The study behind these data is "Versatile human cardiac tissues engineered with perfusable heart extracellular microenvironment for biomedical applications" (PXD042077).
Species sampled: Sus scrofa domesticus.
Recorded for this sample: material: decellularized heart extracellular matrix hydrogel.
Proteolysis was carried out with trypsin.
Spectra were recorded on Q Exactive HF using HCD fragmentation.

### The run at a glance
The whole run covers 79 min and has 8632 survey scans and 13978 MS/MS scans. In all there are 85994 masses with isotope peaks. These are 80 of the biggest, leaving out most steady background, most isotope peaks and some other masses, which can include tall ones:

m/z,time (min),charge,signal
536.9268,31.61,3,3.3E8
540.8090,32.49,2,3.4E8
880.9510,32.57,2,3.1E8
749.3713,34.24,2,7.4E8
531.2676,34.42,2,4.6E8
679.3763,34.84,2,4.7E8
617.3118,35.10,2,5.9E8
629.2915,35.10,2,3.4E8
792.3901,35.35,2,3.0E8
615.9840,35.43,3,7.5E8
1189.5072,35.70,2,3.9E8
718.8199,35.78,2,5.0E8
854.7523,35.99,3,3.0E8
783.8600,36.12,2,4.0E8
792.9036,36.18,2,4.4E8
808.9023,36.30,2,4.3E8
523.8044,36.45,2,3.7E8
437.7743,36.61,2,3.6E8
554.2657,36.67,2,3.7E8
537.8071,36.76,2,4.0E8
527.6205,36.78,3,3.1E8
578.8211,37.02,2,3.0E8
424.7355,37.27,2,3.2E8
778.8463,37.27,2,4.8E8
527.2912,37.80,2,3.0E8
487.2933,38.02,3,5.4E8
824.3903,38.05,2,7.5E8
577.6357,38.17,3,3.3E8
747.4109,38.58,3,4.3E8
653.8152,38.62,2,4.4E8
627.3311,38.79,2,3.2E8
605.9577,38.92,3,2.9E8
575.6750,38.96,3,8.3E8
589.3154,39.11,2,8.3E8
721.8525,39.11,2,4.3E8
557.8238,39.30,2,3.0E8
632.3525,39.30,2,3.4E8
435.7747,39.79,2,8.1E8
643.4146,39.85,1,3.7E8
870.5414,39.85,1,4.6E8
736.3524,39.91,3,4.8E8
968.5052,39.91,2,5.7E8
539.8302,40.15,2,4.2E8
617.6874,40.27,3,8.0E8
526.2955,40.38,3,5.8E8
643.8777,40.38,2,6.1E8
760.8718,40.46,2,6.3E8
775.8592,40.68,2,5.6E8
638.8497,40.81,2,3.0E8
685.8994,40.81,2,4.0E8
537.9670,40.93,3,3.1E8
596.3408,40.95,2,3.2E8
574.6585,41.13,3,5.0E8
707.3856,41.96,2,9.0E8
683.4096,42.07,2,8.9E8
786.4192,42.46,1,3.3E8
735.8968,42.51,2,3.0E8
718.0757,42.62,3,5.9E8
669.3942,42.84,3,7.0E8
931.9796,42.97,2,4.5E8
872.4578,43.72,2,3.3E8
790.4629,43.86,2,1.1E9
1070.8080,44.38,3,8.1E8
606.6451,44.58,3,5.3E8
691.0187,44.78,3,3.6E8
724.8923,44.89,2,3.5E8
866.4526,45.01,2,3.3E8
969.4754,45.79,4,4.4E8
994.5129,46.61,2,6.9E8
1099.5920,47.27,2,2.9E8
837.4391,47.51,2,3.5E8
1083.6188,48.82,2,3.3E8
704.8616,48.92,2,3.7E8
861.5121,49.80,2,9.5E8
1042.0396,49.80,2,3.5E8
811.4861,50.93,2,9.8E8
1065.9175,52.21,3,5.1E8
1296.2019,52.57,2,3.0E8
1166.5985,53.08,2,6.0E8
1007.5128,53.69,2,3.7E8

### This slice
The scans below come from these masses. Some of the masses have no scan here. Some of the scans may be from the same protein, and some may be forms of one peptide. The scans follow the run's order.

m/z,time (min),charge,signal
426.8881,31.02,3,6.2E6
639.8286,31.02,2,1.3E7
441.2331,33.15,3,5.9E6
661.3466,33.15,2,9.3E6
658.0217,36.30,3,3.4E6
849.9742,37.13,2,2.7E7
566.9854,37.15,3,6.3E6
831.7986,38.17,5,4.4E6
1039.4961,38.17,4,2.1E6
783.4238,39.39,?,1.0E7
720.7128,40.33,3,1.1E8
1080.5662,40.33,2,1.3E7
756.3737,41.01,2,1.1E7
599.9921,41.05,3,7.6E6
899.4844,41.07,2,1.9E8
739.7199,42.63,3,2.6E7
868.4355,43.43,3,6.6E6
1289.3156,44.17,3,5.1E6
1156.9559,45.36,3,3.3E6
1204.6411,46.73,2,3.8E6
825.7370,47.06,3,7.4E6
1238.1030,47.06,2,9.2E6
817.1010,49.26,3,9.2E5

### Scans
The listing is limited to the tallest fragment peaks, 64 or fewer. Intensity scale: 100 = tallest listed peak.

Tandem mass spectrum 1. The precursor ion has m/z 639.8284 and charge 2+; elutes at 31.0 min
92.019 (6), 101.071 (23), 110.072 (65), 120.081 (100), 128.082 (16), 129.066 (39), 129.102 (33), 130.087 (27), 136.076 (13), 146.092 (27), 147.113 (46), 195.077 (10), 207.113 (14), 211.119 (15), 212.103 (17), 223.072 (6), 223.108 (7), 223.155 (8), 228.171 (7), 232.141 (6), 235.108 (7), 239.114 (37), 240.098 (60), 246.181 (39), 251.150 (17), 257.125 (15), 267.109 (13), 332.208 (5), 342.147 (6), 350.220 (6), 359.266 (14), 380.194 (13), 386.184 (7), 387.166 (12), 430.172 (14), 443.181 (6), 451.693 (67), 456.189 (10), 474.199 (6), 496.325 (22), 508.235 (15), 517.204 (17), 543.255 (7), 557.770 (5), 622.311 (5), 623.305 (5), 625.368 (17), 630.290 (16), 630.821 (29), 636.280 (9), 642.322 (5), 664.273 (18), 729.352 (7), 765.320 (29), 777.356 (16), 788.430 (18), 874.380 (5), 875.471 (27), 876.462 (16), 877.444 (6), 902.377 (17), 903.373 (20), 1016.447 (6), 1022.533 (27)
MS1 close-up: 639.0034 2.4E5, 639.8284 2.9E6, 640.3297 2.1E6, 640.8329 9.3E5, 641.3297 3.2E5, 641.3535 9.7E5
Possible identities:
#1 QQFSYEHIVK [0.99]
Annotated peaks:
a1: 101.07
Imm-H: 110.07
Imm-F: 120.08
y1-H2O: 129.10
y1-NH3: 130.09
Imm-Y: 136.08
y1: 147.11
internal FS-CO: 207.11
internal HI-CO: 223.16
y2-H2O: 228.17
internal FS: 235.11
b2-H2O: 239.11
b2-NH3: 240.10
y2: 246.18
internal HI: 251.15
b2: 257.13
internal EH: 267.11
internal HIV: 350.22
y3: 359.27
internal EHI: 380.19
b3-H2O: 386.18
b3-NH3: 387.17
internal YEH: 430.17
b7-H2O 2+: 451.69
b4-NH3: 474.20
y4: 496.33
b8-H2O 2+: 508.24
internal SYEH: 517.20
internal YEHI: 543.26
b9-H2O 2+: 557.77
y5: 625.37
p-H2O 2+: 630.82
b5-H2O: 636.28
b6-H2O: 765.32
y6: 788.43
b7-H2O: 902.38
b7-NH3: 903.37
b8-NH3: 1016.45
y8: 1022.53

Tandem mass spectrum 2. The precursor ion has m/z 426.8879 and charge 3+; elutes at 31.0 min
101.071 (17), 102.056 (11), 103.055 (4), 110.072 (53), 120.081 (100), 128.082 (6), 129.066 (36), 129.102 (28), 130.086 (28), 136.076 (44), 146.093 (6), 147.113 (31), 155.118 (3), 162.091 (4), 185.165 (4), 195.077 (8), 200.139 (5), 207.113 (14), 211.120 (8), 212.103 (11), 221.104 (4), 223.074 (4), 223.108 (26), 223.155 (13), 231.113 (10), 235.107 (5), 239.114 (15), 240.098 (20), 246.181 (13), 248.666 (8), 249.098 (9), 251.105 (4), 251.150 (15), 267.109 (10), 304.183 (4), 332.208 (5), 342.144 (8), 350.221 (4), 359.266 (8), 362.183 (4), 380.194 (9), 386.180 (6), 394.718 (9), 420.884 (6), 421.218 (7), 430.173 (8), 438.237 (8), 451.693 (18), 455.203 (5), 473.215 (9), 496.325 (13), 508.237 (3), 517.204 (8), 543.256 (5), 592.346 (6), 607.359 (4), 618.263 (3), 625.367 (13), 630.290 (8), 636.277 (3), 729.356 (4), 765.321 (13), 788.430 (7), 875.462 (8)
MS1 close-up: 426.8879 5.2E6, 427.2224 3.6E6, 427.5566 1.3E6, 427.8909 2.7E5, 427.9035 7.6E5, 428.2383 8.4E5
The same neutral mass as scan 1, in a different charge state and at about the same time. The peaks in common include scan 1's y1, y2, y3, y4, y5 and y6.
Possible identities:
#1 QQFSYEHIVK [0.99]
Annotated peaks:
a1: 101.07
Imm-E: 102.06
Imm-H: 110.07
Imm-F: 120.08
y1-H2O: 129.10
y1-NH3: 130.09
Imm-Y: 136.08
y1: 147.11
internal FS-CO: 207.11
internal SY-CO: 223.11
internal HI-CO: 223.16
internal FS: 235.11
b2-H2O: 239.11
b2-NH3: 240.10
y2: 246.18
y4 2+: 248.67
internal EH-H2O: 249.10
internal SY: 251.11
internal HI: 251.15
internal EH: 267.11
y5-H2O 2+: 304.18
internal HIV: 350.22
y3: 359.27
internal EHI-H2O: 362.18
internal EHI: 380.19
b3-H2O: 386.18
y6 2+: 394.72
p-H2O 3+: 420.88
p-H2O 3+ isotope: 421.22
internal YEH: 430.17
y7 2+: 438.24
b7-H2O 2+: 451.69
b4-H2O: 473.22
y4: 496.33
b8-H2O 2+: 508.24
internal SYEH: 517.20
internal YEHI: 543.26
y5-H2O: 607.36
y5: 625.37
b5-H2O: 636.28
b6-H2O: 765.32
y6: 788.43
y7: 875.46

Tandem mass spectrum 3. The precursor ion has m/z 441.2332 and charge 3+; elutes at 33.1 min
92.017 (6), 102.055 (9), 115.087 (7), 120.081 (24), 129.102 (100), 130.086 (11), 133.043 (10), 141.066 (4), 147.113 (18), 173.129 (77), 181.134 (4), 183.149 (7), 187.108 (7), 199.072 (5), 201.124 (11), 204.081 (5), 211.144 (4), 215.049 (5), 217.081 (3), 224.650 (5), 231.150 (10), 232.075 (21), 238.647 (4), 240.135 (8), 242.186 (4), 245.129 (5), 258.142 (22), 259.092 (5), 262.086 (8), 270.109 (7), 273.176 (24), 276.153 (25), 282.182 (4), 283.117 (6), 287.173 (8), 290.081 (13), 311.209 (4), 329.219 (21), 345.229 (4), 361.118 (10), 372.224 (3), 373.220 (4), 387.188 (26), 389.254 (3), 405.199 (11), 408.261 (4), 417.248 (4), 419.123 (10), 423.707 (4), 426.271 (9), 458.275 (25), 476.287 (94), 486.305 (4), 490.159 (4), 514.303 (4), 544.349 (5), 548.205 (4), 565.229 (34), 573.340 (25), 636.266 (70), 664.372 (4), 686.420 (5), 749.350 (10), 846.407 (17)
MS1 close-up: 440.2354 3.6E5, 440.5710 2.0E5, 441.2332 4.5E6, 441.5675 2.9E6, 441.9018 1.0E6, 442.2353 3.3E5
Possible identities:
#1 SLKFPLAC[Carbamidomethyl]EEK [0.99]
Annotated peaks:
Imm-E: 102.06
Imm-F: 120.08
y1-H2O: 129.10
y1-NH3: 130.09
Imm-C(cam): 133.04
y1: 147.11
a2: 173.13
internal PL-CO: 183.15
b2: 201.12
internal AC[Carbamidomethyl]-CO: 204.08
internal PL: 211.14
internal AC[Carbamidomethyl]: 232.08
b4 2+: 238.65
internal LK: 242.19
internal FP: 245.13
y2-H2O: 258.14
internal EE: 259.09
internal C[Carbamidomethyl]E-CO: 262.09
y2: 276.15
internal PLA: 282.18
y4 2+: 283.12
b5 2+: 287.17
internal C[Carbamidomethyl]E: 290.08
b3-H2O: 311.21
b3: 329.22
internal AC[Carbamidomethyl]E: 361.12
y3-H2O: 387.19
internal LKF: 389.25
y3: 405.20
internal C[Carbamidomethyl]EE: 419.12
y7 2+: 423.71
b4-H2O: 458.28
b4: 476.29
internal LKFP: 486.31
internal AC[Carbamidomethyl]EE: 490.16
y4-NH3: 548.21
y4: 565.23
b5: 573.34
y5: 636.27
b6: 686.42
y6: 749.35
y7: 846.41

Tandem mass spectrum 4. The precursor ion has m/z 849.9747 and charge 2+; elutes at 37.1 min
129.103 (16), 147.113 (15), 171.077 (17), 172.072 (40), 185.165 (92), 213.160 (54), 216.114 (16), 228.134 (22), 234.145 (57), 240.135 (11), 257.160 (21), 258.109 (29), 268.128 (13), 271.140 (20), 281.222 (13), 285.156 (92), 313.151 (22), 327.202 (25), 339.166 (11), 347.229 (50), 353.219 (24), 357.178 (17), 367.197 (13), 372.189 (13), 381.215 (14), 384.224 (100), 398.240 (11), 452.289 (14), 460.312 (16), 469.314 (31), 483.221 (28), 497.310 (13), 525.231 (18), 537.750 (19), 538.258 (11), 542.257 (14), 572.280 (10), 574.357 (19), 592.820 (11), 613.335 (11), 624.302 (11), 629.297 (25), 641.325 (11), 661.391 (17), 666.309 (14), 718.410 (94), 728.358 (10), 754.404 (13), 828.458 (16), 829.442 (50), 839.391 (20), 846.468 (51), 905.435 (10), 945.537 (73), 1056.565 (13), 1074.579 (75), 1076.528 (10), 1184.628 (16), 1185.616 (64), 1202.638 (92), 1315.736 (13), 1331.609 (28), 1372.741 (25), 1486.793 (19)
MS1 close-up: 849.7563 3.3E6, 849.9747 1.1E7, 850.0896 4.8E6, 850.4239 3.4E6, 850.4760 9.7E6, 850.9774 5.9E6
Possible identities:
#1 VINGIQEVQGSNILSK [0.99]
Annotated peaks:
y1-H2O: 129.10
y1: 147.11
internal NG: 172.07
a2: 185.17
b2: 213.16
internal IN: 228.13
y2: 234.15
internal QE: 258.11
internal ING: 285.16
b3: 327.20
internal QEV-H2O: 339.17
y3: 347.23
internal QEV: 357.18
b4-NH3: 367.20
internal VQGS: 372.19
b4: 384.22
internal INGI: 398.24
y4: 460.31
a5: 469.31
b5: 497.31
y5: 574.36
y11-H2O 2+: 592.82
y6: 661.39
y7: 718.41
b7: 754.40
y8-H2O: 828.46
y8-NH3: 829.44
y8: 846.47
y9: 945.54
y10-H2O: 1056.57
y10: 1074.58
y11-H2O: 1184.63
y11-NH3: 1185.62
y11: 1202.64
y13: 1372.74
y14: 1486.79

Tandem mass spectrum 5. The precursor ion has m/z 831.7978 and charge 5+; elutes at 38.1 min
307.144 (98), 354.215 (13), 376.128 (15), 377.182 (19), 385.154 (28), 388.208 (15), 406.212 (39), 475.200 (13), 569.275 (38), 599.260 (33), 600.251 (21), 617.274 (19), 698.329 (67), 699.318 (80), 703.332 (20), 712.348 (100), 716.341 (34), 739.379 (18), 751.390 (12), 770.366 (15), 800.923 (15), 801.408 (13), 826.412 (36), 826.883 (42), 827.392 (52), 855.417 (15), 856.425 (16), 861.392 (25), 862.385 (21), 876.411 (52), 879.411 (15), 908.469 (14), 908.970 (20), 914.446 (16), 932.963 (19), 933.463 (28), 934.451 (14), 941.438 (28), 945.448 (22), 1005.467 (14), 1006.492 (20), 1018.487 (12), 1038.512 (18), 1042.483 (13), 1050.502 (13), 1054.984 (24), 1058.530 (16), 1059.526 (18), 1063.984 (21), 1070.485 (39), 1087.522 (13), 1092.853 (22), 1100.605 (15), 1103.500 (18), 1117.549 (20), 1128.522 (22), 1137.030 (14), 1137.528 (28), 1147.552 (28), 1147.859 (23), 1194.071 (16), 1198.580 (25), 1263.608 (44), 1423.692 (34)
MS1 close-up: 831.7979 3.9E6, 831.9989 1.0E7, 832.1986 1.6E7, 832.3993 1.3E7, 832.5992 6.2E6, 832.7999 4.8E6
Possible identities:
#1 QLC[Carbamidomethyl]TNVYYTVIHHPDGSGTFIVNDPQKEDSGLYVC[Carbamidomethyl]K [0.99]
Annotated peaks:
y2: 307.14
internal PQK: 354.22
internal C[Carbamidomethyl]TN: 376.13
internal NVY: 377.18
b3-NH3: 385.15
internal IHH: 388.21
y3: 406.21
internal C[Carbamidomethyl]TNV: 475.20
y4: 569.28
b5-H2O: 599.26
b5-NH3: 600.25
b5: 617.27
b6-H2O: 698.33
b6-NH3: 699.32
y12-H2O 2+: 703.33
y12 2+: 712.35
b6: 716.34
y6: 739.38
y7: 826.41
y14 2+: 826.88
y14 2+ isotope: 827.39
b14-NH3 2+: 855.42
b7-H2O: 861.39
b7-NH3: 862.39
y15 2+: 876.41
b7: 879.41
y16 2+: 932.96
y16 2+ isotope: 933.46
y8: 941.44
y17 2+: 1006.49
y28 3+: 1038.51
b8: 1042.48
b19-NH3 2+: 1063.98
y9: 1070.49
y29 3+: 1092.85
b20-H2O 2+: 1137.03
b20-NH3 2+: 1137.53
b21-NH3 2+: 1194.07
y10: 1198.58
y23 2+: 1263.61
y12: 1423.69

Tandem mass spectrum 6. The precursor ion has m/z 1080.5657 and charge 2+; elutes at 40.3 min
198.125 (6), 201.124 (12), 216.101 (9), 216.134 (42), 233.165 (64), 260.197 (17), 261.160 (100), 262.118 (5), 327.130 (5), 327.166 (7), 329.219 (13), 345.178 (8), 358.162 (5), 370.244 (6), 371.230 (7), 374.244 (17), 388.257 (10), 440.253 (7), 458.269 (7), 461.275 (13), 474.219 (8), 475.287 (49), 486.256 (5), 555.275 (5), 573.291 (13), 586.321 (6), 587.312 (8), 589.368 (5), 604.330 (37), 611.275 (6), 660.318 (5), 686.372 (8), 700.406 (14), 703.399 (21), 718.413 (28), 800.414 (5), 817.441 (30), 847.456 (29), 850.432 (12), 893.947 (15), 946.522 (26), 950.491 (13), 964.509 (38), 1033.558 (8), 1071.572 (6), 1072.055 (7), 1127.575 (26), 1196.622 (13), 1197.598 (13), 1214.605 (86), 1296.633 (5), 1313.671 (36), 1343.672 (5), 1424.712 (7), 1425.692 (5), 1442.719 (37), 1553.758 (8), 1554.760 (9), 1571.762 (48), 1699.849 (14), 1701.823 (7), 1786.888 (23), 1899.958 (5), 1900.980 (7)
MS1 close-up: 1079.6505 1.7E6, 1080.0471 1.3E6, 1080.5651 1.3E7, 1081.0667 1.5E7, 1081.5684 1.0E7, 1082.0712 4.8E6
Possible identities:
#1 FLISKEEVSYFNVESQLK [0.99]
Annotated peaks:
internal SK-H2O: 198.13
internal IS: 201.12
internal SK: 216.13
a2: 233.17
y2: 260.20
b2: 261.16
internal FN: 262.12
internal SKE-H2O: 327.17
internal ISK: 329.22
internal SKE: 345.18
internal EEV: 358.16
y3-H2O: 370.24
y3-NH3: 371.23
b3: 374.24
y3: 388.26
b4: 461.28
internal SKEE: 474.22
y4: 475.29
internal KEEV: 486.26
y5-H2O: 586.32
b5: 589.37
y5: 604.33
y6-NH3: 686.37
b6-H2O: 700.41
y6: 703.40
b6: 718.41
y7-NH3: 800.41
y7: 817.44
b7: 847.46
y14 2+: 850.43
y15 2+: 893.95
b8: 946.52
y16 2+: 950.49
y8: 964.51
b9: 1033.56
p-NH3 2+: 1072.06
y9: 1127.58
b10: 1196.62
y10: 1214.61
y11: 1313.67
y12-H2O: 1424.71
y12-NH3: 1425.69
y12: 1442.72
y13-H2O: 1553.76
y13-H2O isotope: 1554.76
y13: 1571.76
y14: 1699.85
y15: 1786.89
y16: 1899.96

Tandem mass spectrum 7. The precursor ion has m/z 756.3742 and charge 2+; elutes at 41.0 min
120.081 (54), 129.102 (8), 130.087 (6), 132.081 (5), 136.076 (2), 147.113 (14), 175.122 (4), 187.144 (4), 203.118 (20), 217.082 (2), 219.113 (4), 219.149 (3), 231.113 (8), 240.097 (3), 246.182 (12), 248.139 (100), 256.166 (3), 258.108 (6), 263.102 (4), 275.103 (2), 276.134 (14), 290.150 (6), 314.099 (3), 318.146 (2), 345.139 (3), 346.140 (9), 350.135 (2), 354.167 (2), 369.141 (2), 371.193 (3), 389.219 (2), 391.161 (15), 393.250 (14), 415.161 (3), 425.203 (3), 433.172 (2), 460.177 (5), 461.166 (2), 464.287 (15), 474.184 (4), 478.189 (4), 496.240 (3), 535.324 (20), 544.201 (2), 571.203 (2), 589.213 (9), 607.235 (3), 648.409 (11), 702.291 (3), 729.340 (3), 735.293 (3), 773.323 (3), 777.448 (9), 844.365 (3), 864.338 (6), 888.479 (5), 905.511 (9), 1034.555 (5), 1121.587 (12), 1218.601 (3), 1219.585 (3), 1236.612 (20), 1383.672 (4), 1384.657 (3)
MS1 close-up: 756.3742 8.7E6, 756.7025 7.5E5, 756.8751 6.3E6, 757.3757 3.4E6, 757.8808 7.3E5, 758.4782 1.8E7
Possible identities:
#1 [Carbamidomethyl]-AFDSEQEIAAFVK [0.70]
#2 other [0.30]
Annotated peaks:
Imm-F: 120.08
y1-H2O: 129.10
y1-NH3: 130.09
y1: 147.11
internal SE: 217.08
internal AF: 219.11
internal EQ-H2O: 240.10
y2: 246.18
a2: 248.14
internal IAA: 256.17
internal EQ: 258.11
internal FD: 263.10
b2: 276.13
internal AAF: 290.15
internal SEQ: 345.14
internal FDS: 350.14
internal QEI: 371.19
internal AAFV: 389.22
b3: 391.16
y3: 393.25
y4: 464.29
internal SEQE: 474.18
b4: 478.19
y5: 535.32
b5: 607.24
y6: 648.41
b6: 735.29
y7: 777.45
b7: 864.34
y8-NH3: 888.48
y8: 905.51
y9: 1034.56
y10: 1121.59
y11-H2O: 1218.60
y11-NH3: 1219.59
y11: 1236.61
y12: 1383.67

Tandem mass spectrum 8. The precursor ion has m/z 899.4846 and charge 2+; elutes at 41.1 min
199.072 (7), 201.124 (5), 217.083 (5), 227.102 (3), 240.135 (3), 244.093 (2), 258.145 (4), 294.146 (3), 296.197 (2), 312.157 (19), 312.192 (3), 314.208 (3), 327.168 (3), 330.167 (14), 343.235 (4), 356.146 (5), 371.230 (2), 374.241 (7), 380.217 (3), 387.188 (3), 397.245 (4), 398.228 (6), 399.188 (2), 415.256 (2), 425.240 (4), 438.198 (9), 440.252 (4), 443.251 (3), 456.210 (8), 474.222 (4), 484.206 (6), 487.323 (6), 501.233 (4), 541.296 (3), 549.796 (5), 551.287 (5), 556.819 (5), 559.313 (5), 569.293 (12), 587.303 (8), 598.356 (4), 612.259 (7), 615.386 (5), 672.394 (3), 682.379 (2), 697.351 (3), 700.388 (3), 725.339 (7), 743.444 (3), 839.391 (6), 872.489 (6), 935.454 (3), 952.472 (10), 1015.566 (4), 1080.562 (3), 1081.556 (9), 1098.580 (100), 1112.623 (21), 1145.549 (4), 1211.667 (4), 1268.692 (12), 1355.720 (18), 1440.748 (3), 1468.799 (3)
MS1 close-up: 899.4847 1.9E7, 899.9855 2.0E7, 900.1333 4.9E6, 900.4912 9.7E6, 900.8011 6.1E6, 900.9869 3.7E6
Possible identities:
#1 ESLLSGIPEEQQLNLK [0.99]
Annotated peaks:
b2-H2O: 199.07
internal SL: 201.12
b2: 217.08
internal PE: 227.10
internal LSG-H2O: 240.14
internal LSG: 258.15
internal SLL-H2O: 296.20
b3-H2O: 312.16
internal SLL: 314.21
b3: 330.17
internal PEE: 356.15
internal LLSG: 371.23
y3: 374.24
a4: 415.26
b4-H2O: 425.24
b4: 443.25
internal PEEQ: 484.21
y4: 487.32
y9 2+: 549.80
a6: 559.31
b6-H2O: 569.29
b6: 587.30
y5-NH3: 598.36
y5: 615.39
a7: 672.39
b7-H2O: 682.38
b7: 700.39
y6: 743.44
y7: 872.49
y9-H2O: 1080.56
y9-NH3: 1081.56
y9: 1098.58
y10: 1211.67
y11: 1268.69
y12: 1355.72
y13: 1468.80

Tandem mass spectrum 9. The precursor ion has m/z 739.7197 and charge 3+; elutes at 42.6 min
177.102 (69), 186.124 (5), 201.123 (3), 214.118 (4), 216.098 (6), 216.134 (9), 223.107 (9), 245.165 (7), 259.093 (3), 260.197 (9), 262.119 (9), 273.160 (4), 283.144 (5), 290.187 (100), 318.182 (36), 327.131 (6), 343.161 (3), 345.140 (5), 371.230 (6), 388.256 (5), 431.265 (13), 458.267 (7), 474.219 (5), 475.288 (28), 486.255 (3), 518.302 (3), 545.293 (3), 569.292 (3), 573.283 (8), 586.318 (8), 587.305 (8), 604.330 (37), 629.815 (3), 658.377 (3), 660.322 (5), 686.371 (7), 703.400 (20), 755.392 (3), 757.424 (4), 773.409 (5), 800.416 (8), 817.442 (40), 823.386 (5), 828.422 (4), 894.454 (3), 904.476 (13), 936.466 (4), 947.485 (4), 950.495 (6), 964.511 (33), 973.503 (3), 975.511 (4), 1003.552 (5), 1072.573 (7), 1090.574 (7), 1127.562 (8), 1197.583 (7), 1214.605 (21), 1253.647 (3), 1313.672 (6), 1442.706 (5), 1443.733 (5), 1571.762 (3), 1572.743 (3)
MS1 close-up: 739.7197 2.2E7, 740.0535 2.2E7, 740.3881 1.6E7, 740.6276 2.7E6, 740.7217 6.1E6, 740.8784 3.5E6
Relative to scan 6, this peptide measures about 57.02 Da heavier. The peaks in common include scan 6's y6, y7, y8, y10, y11, y12, y13 and y16 2+. Moved by the same mass: scan 6's b2 to 318.18, b3 to 431.27, b4 to 518.30, b7 to 904.48, b8 to 1003.55.
Possible identities:
#1 [Carbamidomethyl]-FLISKEEVSYFNVESQLK [0.70]
#2 other [0.30]
Annotated peaks:
a1: 177.10
internal NV-CO: 186.12
internal IS: 201.12
internal NV: 214.12
internal SQ: 216.10
internal SK: 216.13
internal EE: 259.09
y2: 260.20
internal FN: 262.12
a2: 290.19
b2: 318.18
internal ESQ-H2O: 327.13
internal NVE: 343.16
internal ESQ: 345.14
y3-NH3: 371.23
y3: 388.26
b3: 431.27
y4-NH3: 458.27
internal SKEE: 474.22
y4: 475.29
internal KEEV: 486.26
b4: 518.30
y5-H2O: 586.32
y5-NH3: 587.31
y5: 604.33
y6-NH3: 686.37
y6: 703.40
b6-H2O: 757.42
y7-NH3: 800.42
y7: 817.44
b7: 904.48
y8-NH3: 947.49
y16 2+: 950.50
y8: 964.51
b8: 1003.55
b9-H2O: 1072.57
b9: 1090.57
y10-NH3: 1197.58
y10: 1214.61
b10: 1253.65
y11: 1313.67
y12: 1442.71
y13: 1571.76

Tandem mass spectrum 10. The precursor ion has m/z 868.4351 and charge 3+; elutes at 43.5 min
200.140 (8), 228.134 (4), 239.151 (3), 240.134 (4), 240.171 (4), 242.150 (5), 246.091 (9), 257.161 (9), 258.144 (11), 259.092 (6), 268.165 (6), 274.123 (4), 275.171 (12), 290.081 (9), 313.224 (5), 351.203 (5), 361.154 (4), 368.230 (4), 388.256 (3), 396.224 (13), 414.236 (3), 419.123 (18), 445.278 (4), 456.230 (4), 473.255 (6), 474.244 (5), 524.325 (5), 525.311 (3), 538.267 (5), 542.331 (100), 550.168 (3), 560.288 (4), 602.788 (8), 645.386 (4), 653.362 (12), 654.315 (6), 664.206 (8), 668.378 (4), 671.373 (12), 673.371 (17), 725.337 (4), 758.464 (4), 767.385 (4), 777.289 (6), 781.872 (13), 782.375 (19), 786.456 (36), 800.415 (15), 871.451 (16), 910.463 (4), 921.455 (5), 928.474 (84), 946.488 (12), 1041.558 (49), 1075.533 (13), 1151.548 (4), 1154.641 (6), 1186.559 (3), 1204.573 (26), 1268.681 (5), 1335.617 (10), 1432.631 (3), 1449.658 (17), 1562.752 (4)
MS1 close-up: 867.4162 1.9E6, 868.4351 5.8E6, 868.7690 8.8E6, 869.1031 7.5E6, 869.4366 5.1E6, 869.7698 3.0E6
Possible identities:
#1 KALC[Carbamidomethyl]SLIC[Carbamidomethyl]EEMNILGAEEPGIQK [0.99]
Annotated peaks:
b2: 200.14
internal NI: 228.13
internal IQ: 242.15
internal MN: 246.09
y2-H2O: 257.16
y2-NH3: 258.14
internal EE: 259.09
internal PGI: 268.17
internal LC[Carbamidomethyl]: 274.12
y2: 275.17
internal C[Carbamidomethyl]E: 290.08
b3: 313.22
internal LC[Carbamidomethyl]S: 361.15
y3: 388.26
internal PGIQ: 396.22
internal C[Carbamidomethyl]EE: 419.12
y4: 445.28
b4-NH3: 456.23
b4: 473.26
y5-NH3: 525.31
b9 2+: 538.27
y5: 542.33
internal C[Carbamidomethyl]EEM: 550.17
b5: 560.29
b10 2+: 602.79
y6-H2O: 653.36
y6: 671.37
b6: 673.37
b12 2+: 725.34
a7: 758.46
b13 2+: 781.87
b13 2+ isotope: 782.38
b7: 786.46
y7: 800.42
y8: 871.45
y9-H2O: 910.46
y9: 928.47
b8: 946.49
y10: 1041.56
b9: 1075.53
y11: 1154.64
b10-H2O: 1186.56
b10: 1204.57
y12: 1268.68
b11: 1335.62
b12-NH3: 1432.63
b12: 1449.66
b13: 1562.75

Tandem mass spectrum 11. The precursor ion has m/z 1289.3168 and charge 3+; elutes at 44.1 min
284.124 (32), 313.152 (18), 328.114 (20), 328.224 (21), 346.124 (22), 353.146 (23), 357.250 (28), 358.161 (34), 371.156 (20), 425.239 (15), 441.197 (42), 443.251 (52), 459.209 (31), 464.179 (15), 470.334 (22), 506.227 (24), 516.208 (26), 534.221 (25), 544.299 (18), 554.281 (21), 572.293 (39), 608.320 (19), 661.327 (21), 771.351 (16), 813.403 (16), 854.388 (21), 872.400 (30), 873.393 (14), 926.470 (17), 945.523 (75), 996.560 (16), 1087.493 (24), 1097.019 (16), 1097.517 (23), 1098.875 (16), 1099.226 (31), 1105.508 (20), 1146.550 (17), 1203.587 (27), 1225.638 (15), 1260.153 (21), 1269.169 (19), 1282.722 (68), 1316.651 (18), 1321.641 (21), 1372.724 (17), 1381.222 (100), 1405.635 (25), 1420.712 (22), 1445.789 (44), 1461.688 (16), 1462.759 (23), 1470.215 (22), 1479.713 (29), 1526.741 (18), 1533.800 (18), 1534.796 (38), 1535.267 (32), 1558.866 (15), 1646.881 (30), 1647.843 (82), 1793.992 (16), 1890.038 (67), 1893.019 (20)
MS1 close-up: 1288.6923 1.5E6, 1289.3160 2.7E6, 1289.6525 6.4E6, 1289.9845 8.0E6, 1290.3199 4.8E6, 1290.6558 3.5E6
Possible identities:
#1 TLLDEPEGSYPQSSIEETPPHLYPTSVAEEVLLPK [0.90]
Annotated peaks:
internal PEG: 284.12
internal PQS: 313.15
b3: 328.22
y3: 357.25
internal LDE: 358.16
internal PEGS: 371.16
b4-H2O: 425.24
b4: 443.25
internal SIEE: 459.21
y4: 470.33
internal PEGSY: 534.22
a5: 544.30
b5-H2O: 554.28
b5: 572.29
internal PPHLY: 608.32
y17 2+: 945.52
b10-H2O: 1087.49
b10: 1105.51
y23-NH3 2+: 1260.15
y12: 1282.72
y25 2+: 1381.22
y13: 1445.79
y26 2+: 1462.76
y14: 1558.87
y17: 1890.04

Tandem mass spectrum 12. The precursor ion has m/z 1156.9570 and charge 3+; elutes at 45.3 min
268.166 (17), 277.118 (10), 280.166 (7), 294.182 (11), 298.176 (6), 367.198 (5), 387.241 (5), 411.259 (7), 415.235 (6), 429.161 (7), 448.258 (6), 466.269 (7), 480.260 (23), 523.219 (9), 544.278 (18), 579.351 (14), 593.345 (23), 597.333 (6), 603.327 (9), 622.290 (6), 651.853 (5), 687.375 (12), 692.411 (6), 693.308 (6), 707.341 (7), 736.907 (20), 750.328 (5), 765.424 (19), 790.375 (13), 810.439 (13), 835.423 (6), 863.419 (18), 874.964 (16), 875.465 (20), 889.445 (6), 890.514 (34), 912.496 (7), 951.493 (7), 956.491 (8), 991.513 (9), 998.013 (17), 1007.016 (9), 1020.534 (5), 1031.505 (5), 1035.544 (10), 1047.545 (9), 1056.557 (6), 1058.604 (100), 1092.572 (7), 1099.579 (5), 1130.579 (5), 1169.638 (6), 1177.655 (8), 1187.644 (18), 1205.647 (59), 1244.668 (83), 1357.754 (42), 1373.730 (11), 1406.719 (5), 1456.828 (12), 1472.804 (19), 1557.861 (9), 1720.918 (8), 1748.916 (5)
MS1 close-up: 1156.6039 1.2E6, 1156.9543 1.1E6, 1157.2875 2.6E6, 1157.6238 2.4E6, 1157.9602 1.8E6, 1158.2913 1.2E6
Possible identities:
#1 TLKPVHC[Carbamidomethyl]AQGLPAVFEYTVLGEPAPTVLWFK [0.99]
Annotated peaks:
internal GLP: 268.17
internal FE: 277.12
internal PTV-H2O: 280.17
y2: 294.18
internal PTV: 298.18
internal PAPT: 367.20
internal PTVL: 411.26
internal PAVF: 415.24
internal PAPTV: 466.27
y3: 480.26
internal PAVFE: 544.28
internal PAPTVL: 579.35
y4: 593.35
b11 2+: 603.33
b12 2+: 651.85
b13 2+: 687.38
y5: 692.41
internal PAVFEY: 707.34
b14 2+: 736.91
b15 2+: 810.44
b16 2+: 874.96
b16 2+ isotope: 875.47
y7: 890.51
b17 2+: 956.49
b18-H2O 2+: 998.01
b18 2+: 1007.02
b9: 1035.54
b19-H2O 2+: 1047.55
b19 2+: 1056.56
y9: 1058.60
b10: 1092.57
y10-H2O: 1169.64
a11: 1177.66
y10: 1187.64
b11: 1205.65
y11: 1244.67
y12: 1357.75
b13: 1373.73
y13: 1456.83
b14: 1472.80
y14: 1557.86
y15: 1720.92
b16: 1748.92

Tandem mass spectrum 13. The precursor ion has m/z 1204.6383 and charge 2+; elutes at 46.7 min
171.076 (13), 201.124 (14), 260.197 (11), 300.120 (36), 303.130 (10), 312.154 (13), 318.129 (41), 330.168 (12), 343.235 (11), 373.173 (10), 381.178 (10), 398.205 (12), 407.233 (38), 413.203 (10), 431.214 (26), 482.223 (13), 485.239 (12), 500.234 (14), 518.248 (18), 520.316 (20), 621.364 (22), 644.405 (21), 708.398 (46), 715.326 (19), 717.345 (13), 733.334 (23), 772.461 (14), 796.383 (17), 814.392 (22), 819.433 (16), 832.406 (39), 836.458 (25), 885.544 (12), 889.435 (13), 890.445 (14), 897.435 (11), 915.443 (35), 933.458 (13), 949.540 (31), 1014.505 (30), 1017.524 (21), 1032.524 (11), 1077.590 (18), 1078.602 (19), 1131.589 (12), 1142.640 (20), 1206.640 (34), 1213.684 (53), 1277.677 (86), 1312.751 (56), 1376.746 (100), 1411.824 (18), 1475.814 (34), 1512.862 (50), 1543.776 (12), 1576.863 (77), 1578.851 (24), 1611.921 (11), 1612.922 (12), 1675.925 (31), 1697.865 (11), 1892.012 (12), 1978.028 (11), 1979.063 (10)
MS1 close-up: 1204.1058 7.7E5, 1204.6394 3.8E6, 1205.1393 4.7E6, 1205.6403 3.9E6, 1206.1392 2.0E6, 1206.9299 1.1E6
Possible identities:
#1 TSELSSQVTVVAEQLQSTIM[Oxidation]LK [0.99]
Annotated peaks:
b2-H2O: 171.08
internal LS: 201.12
y2: 260.20
b3-H2O: 300.12
internal SSQ: 303.13
internal SEL-H2O: 312.15
b3: 318.13
internal SEL: 330.17
y3-CH4SO: 343.24
y3: 407.23
b4-H2O: 413.20
b4: 431.21
b5-H2O: 500.23
b5: 518.25
y4: 520.32
y5: 621.36
y6: 708.40
b7-H2O: 715.33
b7: 733.33
y7-CH4SO: 772.46
b8-H2O: 814.39
y7-NH3: 819.43
b8: 832.41
y7: 836.46
y8-CH4SO: 885.54
b9-H2O: 915.44
b9: 933.46
y8: 949.54
b10-H2O: 1014.51
b10: 1032.52
y9: 1077.59
y9 isotope: 1078.60
b11: 1131.59
y10-CH4SO: 1142.64
y10: 1206.64
y11-CH4SO: 1213.68
y11: 1277.68
y12-CH4SO: 1312.75
y12: 1376.75
y13-CH4SO: 1411.82
y13: 1475.81
y14-CH4SO: 1512.86
y14: 1576.86
y15: 1675.93

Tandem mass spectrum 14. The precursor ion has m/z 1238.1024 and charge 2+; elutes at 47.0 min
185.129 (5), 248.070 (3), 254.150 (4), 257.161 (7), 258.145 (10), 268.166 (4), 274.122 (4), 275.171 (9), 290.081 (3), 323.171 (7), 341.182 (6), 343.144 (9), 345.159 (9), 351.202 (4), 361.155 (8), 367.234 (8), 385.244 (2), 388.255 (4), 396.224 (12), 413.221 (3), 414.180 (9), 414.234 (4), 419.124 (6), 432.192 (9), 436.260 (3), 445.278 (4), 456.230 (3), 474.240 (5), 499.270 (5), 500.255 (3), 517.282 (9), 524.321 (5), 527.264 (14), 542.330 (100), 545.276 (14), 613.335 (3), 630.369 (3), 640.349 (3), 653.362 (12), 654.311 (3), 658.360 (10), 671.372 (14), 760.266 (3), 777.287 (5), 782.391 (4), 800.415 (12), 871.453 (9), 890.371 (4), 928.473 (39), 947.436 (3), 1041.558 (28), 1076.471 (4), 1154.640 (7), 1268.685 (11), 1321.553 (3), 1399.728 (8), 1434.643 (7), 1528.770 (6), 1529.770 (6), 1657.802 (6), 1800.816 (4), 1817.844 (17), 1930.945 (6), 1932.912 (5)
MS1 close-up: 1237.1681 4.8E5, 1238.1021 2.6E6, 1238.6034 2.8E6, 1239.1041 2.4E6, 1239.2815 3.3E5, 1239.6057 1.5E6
Compared with scan 10, this peptide measures about 128.09 Da lighter. Shared peaks include scan 10's y5, y6, y7, y8, y9, y10, y11 and y12. Moved by the same mass: scan 10's b3 to 185.13 (b2 here), b4 to 345.16 (b3 here), b5 to 432.19 (b4 here), b6 to 545.28 (b5 here), b7 to 658.36 (b6 here).
Possible identities:
#1 ALC[Carbamidomethyl]SLIC[Carbamidomethyl]EEMNILGAEEPGIQK [0.99]
Annotated peaks:
b2: 185.13
internal C[Carbamidomethyl]S: 248.07
y2-H2O: 257.16
y2-NH3: 258.15
internal PGI: 268.17
internal LC[Carbamidomethyl]: 274.12
y2: 275.17
internal C[Carbamidomethyl]E: 290.08
internal LC[Carbamidomethyl]S-H2O: 343.14
b3: 345.16
internal LC[Carbamidomethyl]S: 361.16
y3: 388.26
internal PGIQ: 396.22
b4-H2O: 414.18
internal C[Carbamidomethyl]EE: 419.12
b4: 432.19
y4: 445.28
internal LC[Carbamidomethyl]SL: 474.24
a5: 517.28
b5-H2O: 527.26
y5: 542.33
b5: 545.28
a6: 630.37
b6-H2O: 640.35
y6-H2O: 653.36
b6: 658.36
y6: 671.37
y7: 800.42
y8: 871.45
y9: 928.47
b8: 947.44
y10: 1041.56
b9: 1076.47
y11: 1154.64
y12: 1268.69
b11: 1321.55
y13: 1399.73
b12: 1434.64
y14: 1528.77
y14 isotope: 1529.77
y15: 1657.80
y16-NH3: 1800.82
y16: 1817.84

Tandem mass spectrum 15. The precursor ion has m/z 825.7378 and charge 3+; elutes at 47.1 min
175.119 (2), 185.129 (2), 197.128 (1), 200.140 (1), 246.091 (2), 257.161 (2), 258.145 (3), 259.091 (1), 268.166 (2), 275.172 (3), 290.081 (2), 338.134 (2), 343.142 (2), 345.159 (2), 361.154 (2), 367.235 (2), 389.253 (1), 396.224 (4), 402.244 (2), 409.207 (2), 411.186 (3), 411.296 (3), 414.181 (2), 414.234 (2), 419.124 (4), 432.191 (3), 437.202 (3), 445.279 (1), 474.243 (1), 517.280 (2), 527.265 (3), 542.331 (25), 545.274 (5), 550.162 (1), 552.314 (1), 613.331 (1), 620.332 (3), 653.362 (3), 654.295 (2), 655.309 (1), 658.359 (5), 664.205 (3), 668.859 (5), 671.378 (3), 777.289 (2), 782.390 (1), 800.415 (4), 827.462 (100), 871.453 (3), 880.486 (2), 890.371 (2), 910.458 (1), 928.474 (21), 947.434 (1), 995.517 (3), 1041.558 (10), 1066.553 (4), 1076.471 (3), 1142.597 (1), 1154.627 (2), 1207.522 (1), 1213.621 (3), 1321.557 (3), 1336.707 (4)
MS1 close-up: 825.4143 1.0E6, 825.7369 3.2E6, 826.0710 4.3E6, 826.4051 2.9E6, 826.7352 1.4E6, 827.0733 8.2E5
Same neutral mass as scan 14, at another charge and at about the same time. Shared peaks include scan 14's y2, y4, y5, y6, y7, y8, y9 and y10.
Possible identities:
#1 ALC[Carbamidomethyl]SLIC[Carbamidomethyl]EEMNILGAEEPGIQK [0.99]
Annotated peaks:
b2: 185.13
y2-H2O: 257.16
y2-NH3: 258.15
internal PGI: 268.17
y2: 275.17
internal LC[Carbamidomethyl]S-H2O: 343.14
b3: 345.16
internal LC[Carbamidomethyl]S: 361.15
internal PGIQ: 396.22
b4-H2O: 414.18
internal C[Carbamidomethyl]EE: 419.12
b4: 432.19
y4: 445.28
a5: 517.28
b5-H2O: 527.27
y5: 542.33
b5: 545.27
internal C[Carbamidomethyl]EEM: 550.16
y6-H2O: 653.36
b6: 658.36
y6: 671.38
y7: 800.42
y8: 871.45
y9-H2O: 910.46
y9: 928.47
b8: 947.43
y10: 1041.56
b9: 1076.47
b10: 1207.52
b11: 1321.56

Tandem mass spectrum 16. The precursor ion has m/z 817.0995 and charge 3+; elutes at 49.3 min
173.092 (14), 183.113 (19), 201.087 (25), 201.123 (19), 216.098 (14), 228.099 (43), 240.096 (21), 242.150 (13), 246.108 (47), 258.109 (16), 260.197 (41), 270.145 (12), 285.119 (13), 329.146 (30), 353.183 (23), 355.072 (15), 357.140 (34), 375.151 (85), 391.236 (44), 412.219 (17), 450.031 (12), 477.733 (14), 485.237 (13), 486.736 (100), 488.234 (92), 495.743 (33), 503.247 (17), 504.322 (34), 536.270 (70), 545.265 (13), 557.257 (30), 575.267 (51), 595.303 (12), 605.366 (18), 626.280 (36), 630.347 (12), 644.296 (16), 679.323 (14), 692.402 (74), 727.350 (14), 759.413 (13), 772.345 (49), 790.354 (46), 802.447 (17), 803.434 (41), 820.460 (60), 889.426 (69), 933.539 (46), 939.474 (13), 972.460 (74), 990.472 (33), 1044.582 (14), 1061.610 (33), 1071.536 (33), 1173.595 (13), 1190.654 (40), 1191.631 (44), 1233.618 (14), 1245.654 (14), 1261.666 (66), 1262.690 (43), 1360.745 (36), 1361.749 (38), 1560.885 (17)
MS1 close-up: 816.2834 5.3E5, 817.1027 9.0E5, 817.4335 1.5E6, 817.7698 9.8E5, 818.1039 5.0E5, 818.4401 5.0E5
Possible identities:
#1 [Carbamidomethyl]-TSELSSQVTVVAEQLQSTIMLK [0.70]
#2 other [0.30]
Annotated peaks:
internal AE-CO: 173.09
internal LS-H2O: 183.11
internal AE: 201.09
internal LS: 201.12
internal SQ: 216.10
b2-H2O: 228.10
internal EQ-H2O: 240.10
internal QL: 242.15
b2: 246.11
internal EQ: 258.11
y2: 260.20
internal AEQ: 329.15
b3-H2O: 357.14
b3: 375.15
y3: 391.24
b4: 488.23
y4: 504.32
b5-H2O: 557.26
b5: 575.27
y5: 605.37
b6-H2O: 644.30
y6: 692.40
b7-H2O: 772.35
b7: 790.35
y7-H2O: 802.45
y7-NH3: 803.43
y7: 820.46
b8: 889.43
y8: 933.54
b9-H2O: 972.46
b9: 990.47
y9-NH3: 1044.58
y9: 1061.61
b10-H2O: 1071.54
y10: 1190.65
y11: 1261.67
y12: 1360.75
y12 isotope: 1361.75
y14: 1560.89

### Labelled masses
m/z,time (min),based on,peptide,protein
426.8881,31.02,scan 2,QQFSYEHIVK,Titin (A0A8D0P1X1)
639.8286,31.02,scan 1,QQFSYEHIVK,Titin (A0A8D0P1X1)
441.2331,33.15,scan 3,SLKFPLAC[Carbamidomethyl]EEK,Titin (A0A8D0P1X1)
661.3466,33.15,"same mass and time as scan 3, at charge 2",SLKFPLAC[Carbamidomethyl]EEK,Titin (A0A8D0P1X1)
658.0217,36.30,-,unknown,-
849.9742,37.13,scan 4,VINGIQEVQGSNILSK,Titin (A0A8D0P1X1)
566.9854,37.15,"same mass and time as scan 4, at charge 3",VINGIQEVQGSNILSK,Titin (A0A8D0P1X1)
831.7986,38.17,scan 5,QLC[Carbamidomethyl]TNVYYTVIHHPDGSGTFIVNDPQKEDSGLYVC[Carbamidomethyl]K,Titin (A0A8D0P1X1)
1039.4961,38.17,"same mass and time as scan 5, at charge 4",QLC[Carbamidomethyl]TNVYYTVIHHPDGSGTFIVNDPQKEDSGLYVC[Carbamidomethyl]K,Titin (A0A8D0P1X1)
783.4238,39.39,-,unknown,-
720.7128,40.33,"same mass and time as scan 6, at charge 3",FLISKEEVSYFNVESQLK,Titin (A0A8D0P1X1)
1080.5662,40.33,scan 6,FLISKEEVSYFNVESQLK,Titin (A0A8D0P1X1)
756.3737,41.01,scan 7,[Carbamidomethyl]-AFDSEQEIAAFVK (uncertain),"Titin (A0A8D0P1X1), if the peptide is right"
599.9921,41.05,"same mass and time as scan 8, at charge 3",ESLLSGIPEEQQLNLK,Titin (A0A8D0P1X1)
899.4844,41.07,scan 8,ESLLSGIPEEQQLNLK,Titin (A0A8D0P1X1)
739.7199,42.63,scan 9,[Carbamidomethyl]-FLISKEEVSYFNVESQLK (uncertain),"Titin (A0A8D0P1X1), if the peptide is right"
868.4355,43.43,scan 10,KALC[Carbamidomethyl]SLIC[Carbamidomethyl]EEMNILGAEEPGIQK,Titin (A0A8D0P1X1)
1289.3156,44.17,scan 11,TLLDEPEGSYPQSSIEETPPHLYPTSVAEEVLLPK,Titin (A0A8D0P1X1)
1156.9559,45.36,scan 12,TLKPVHC[Carbamidomethyl]AQGLPAVFEYTVLGEPAPTVLWFK,Titin (A0A8D0P1X1)
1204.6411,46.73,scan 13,TSELSSQVTVVAEQLQSTIM[Oxidation]LK,Titin (A0A8D0P1X1)
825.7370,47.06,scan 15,ALC[Carbamidomethyl]SLIC[Carbamidomethyl]EEMNILGAEEPGIQK,Titin (A0A8D0P1X1)
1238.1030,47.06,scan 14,ALC[Carbamidomethyl]SLIC[Carbamidomethyl]EEMNILGAEEPGIQK,Titin (A0A8D0P1X1)
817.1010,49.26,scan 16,[Carbamidomethyl]-TSELSSQVTVVAEQLQSTIMLK (uncertain),"Titin (A0A8D0P1X1), if the peptide is right"

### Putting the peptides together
- Scans 1, 2, 3, 4, 5, 6, 8, 10, 11, 12, 13, 14 and 15: 11 peptides of Titin (A0A8D0P1X1). These scans cover residues 3697-3727, 3731-3766, 3844-3875, 3960-3994, 4077-4087, 4114-4145, 4224-4246 and 4275-4292 of its 27034 residues. Scans 7, 9 and 16 may belong here too.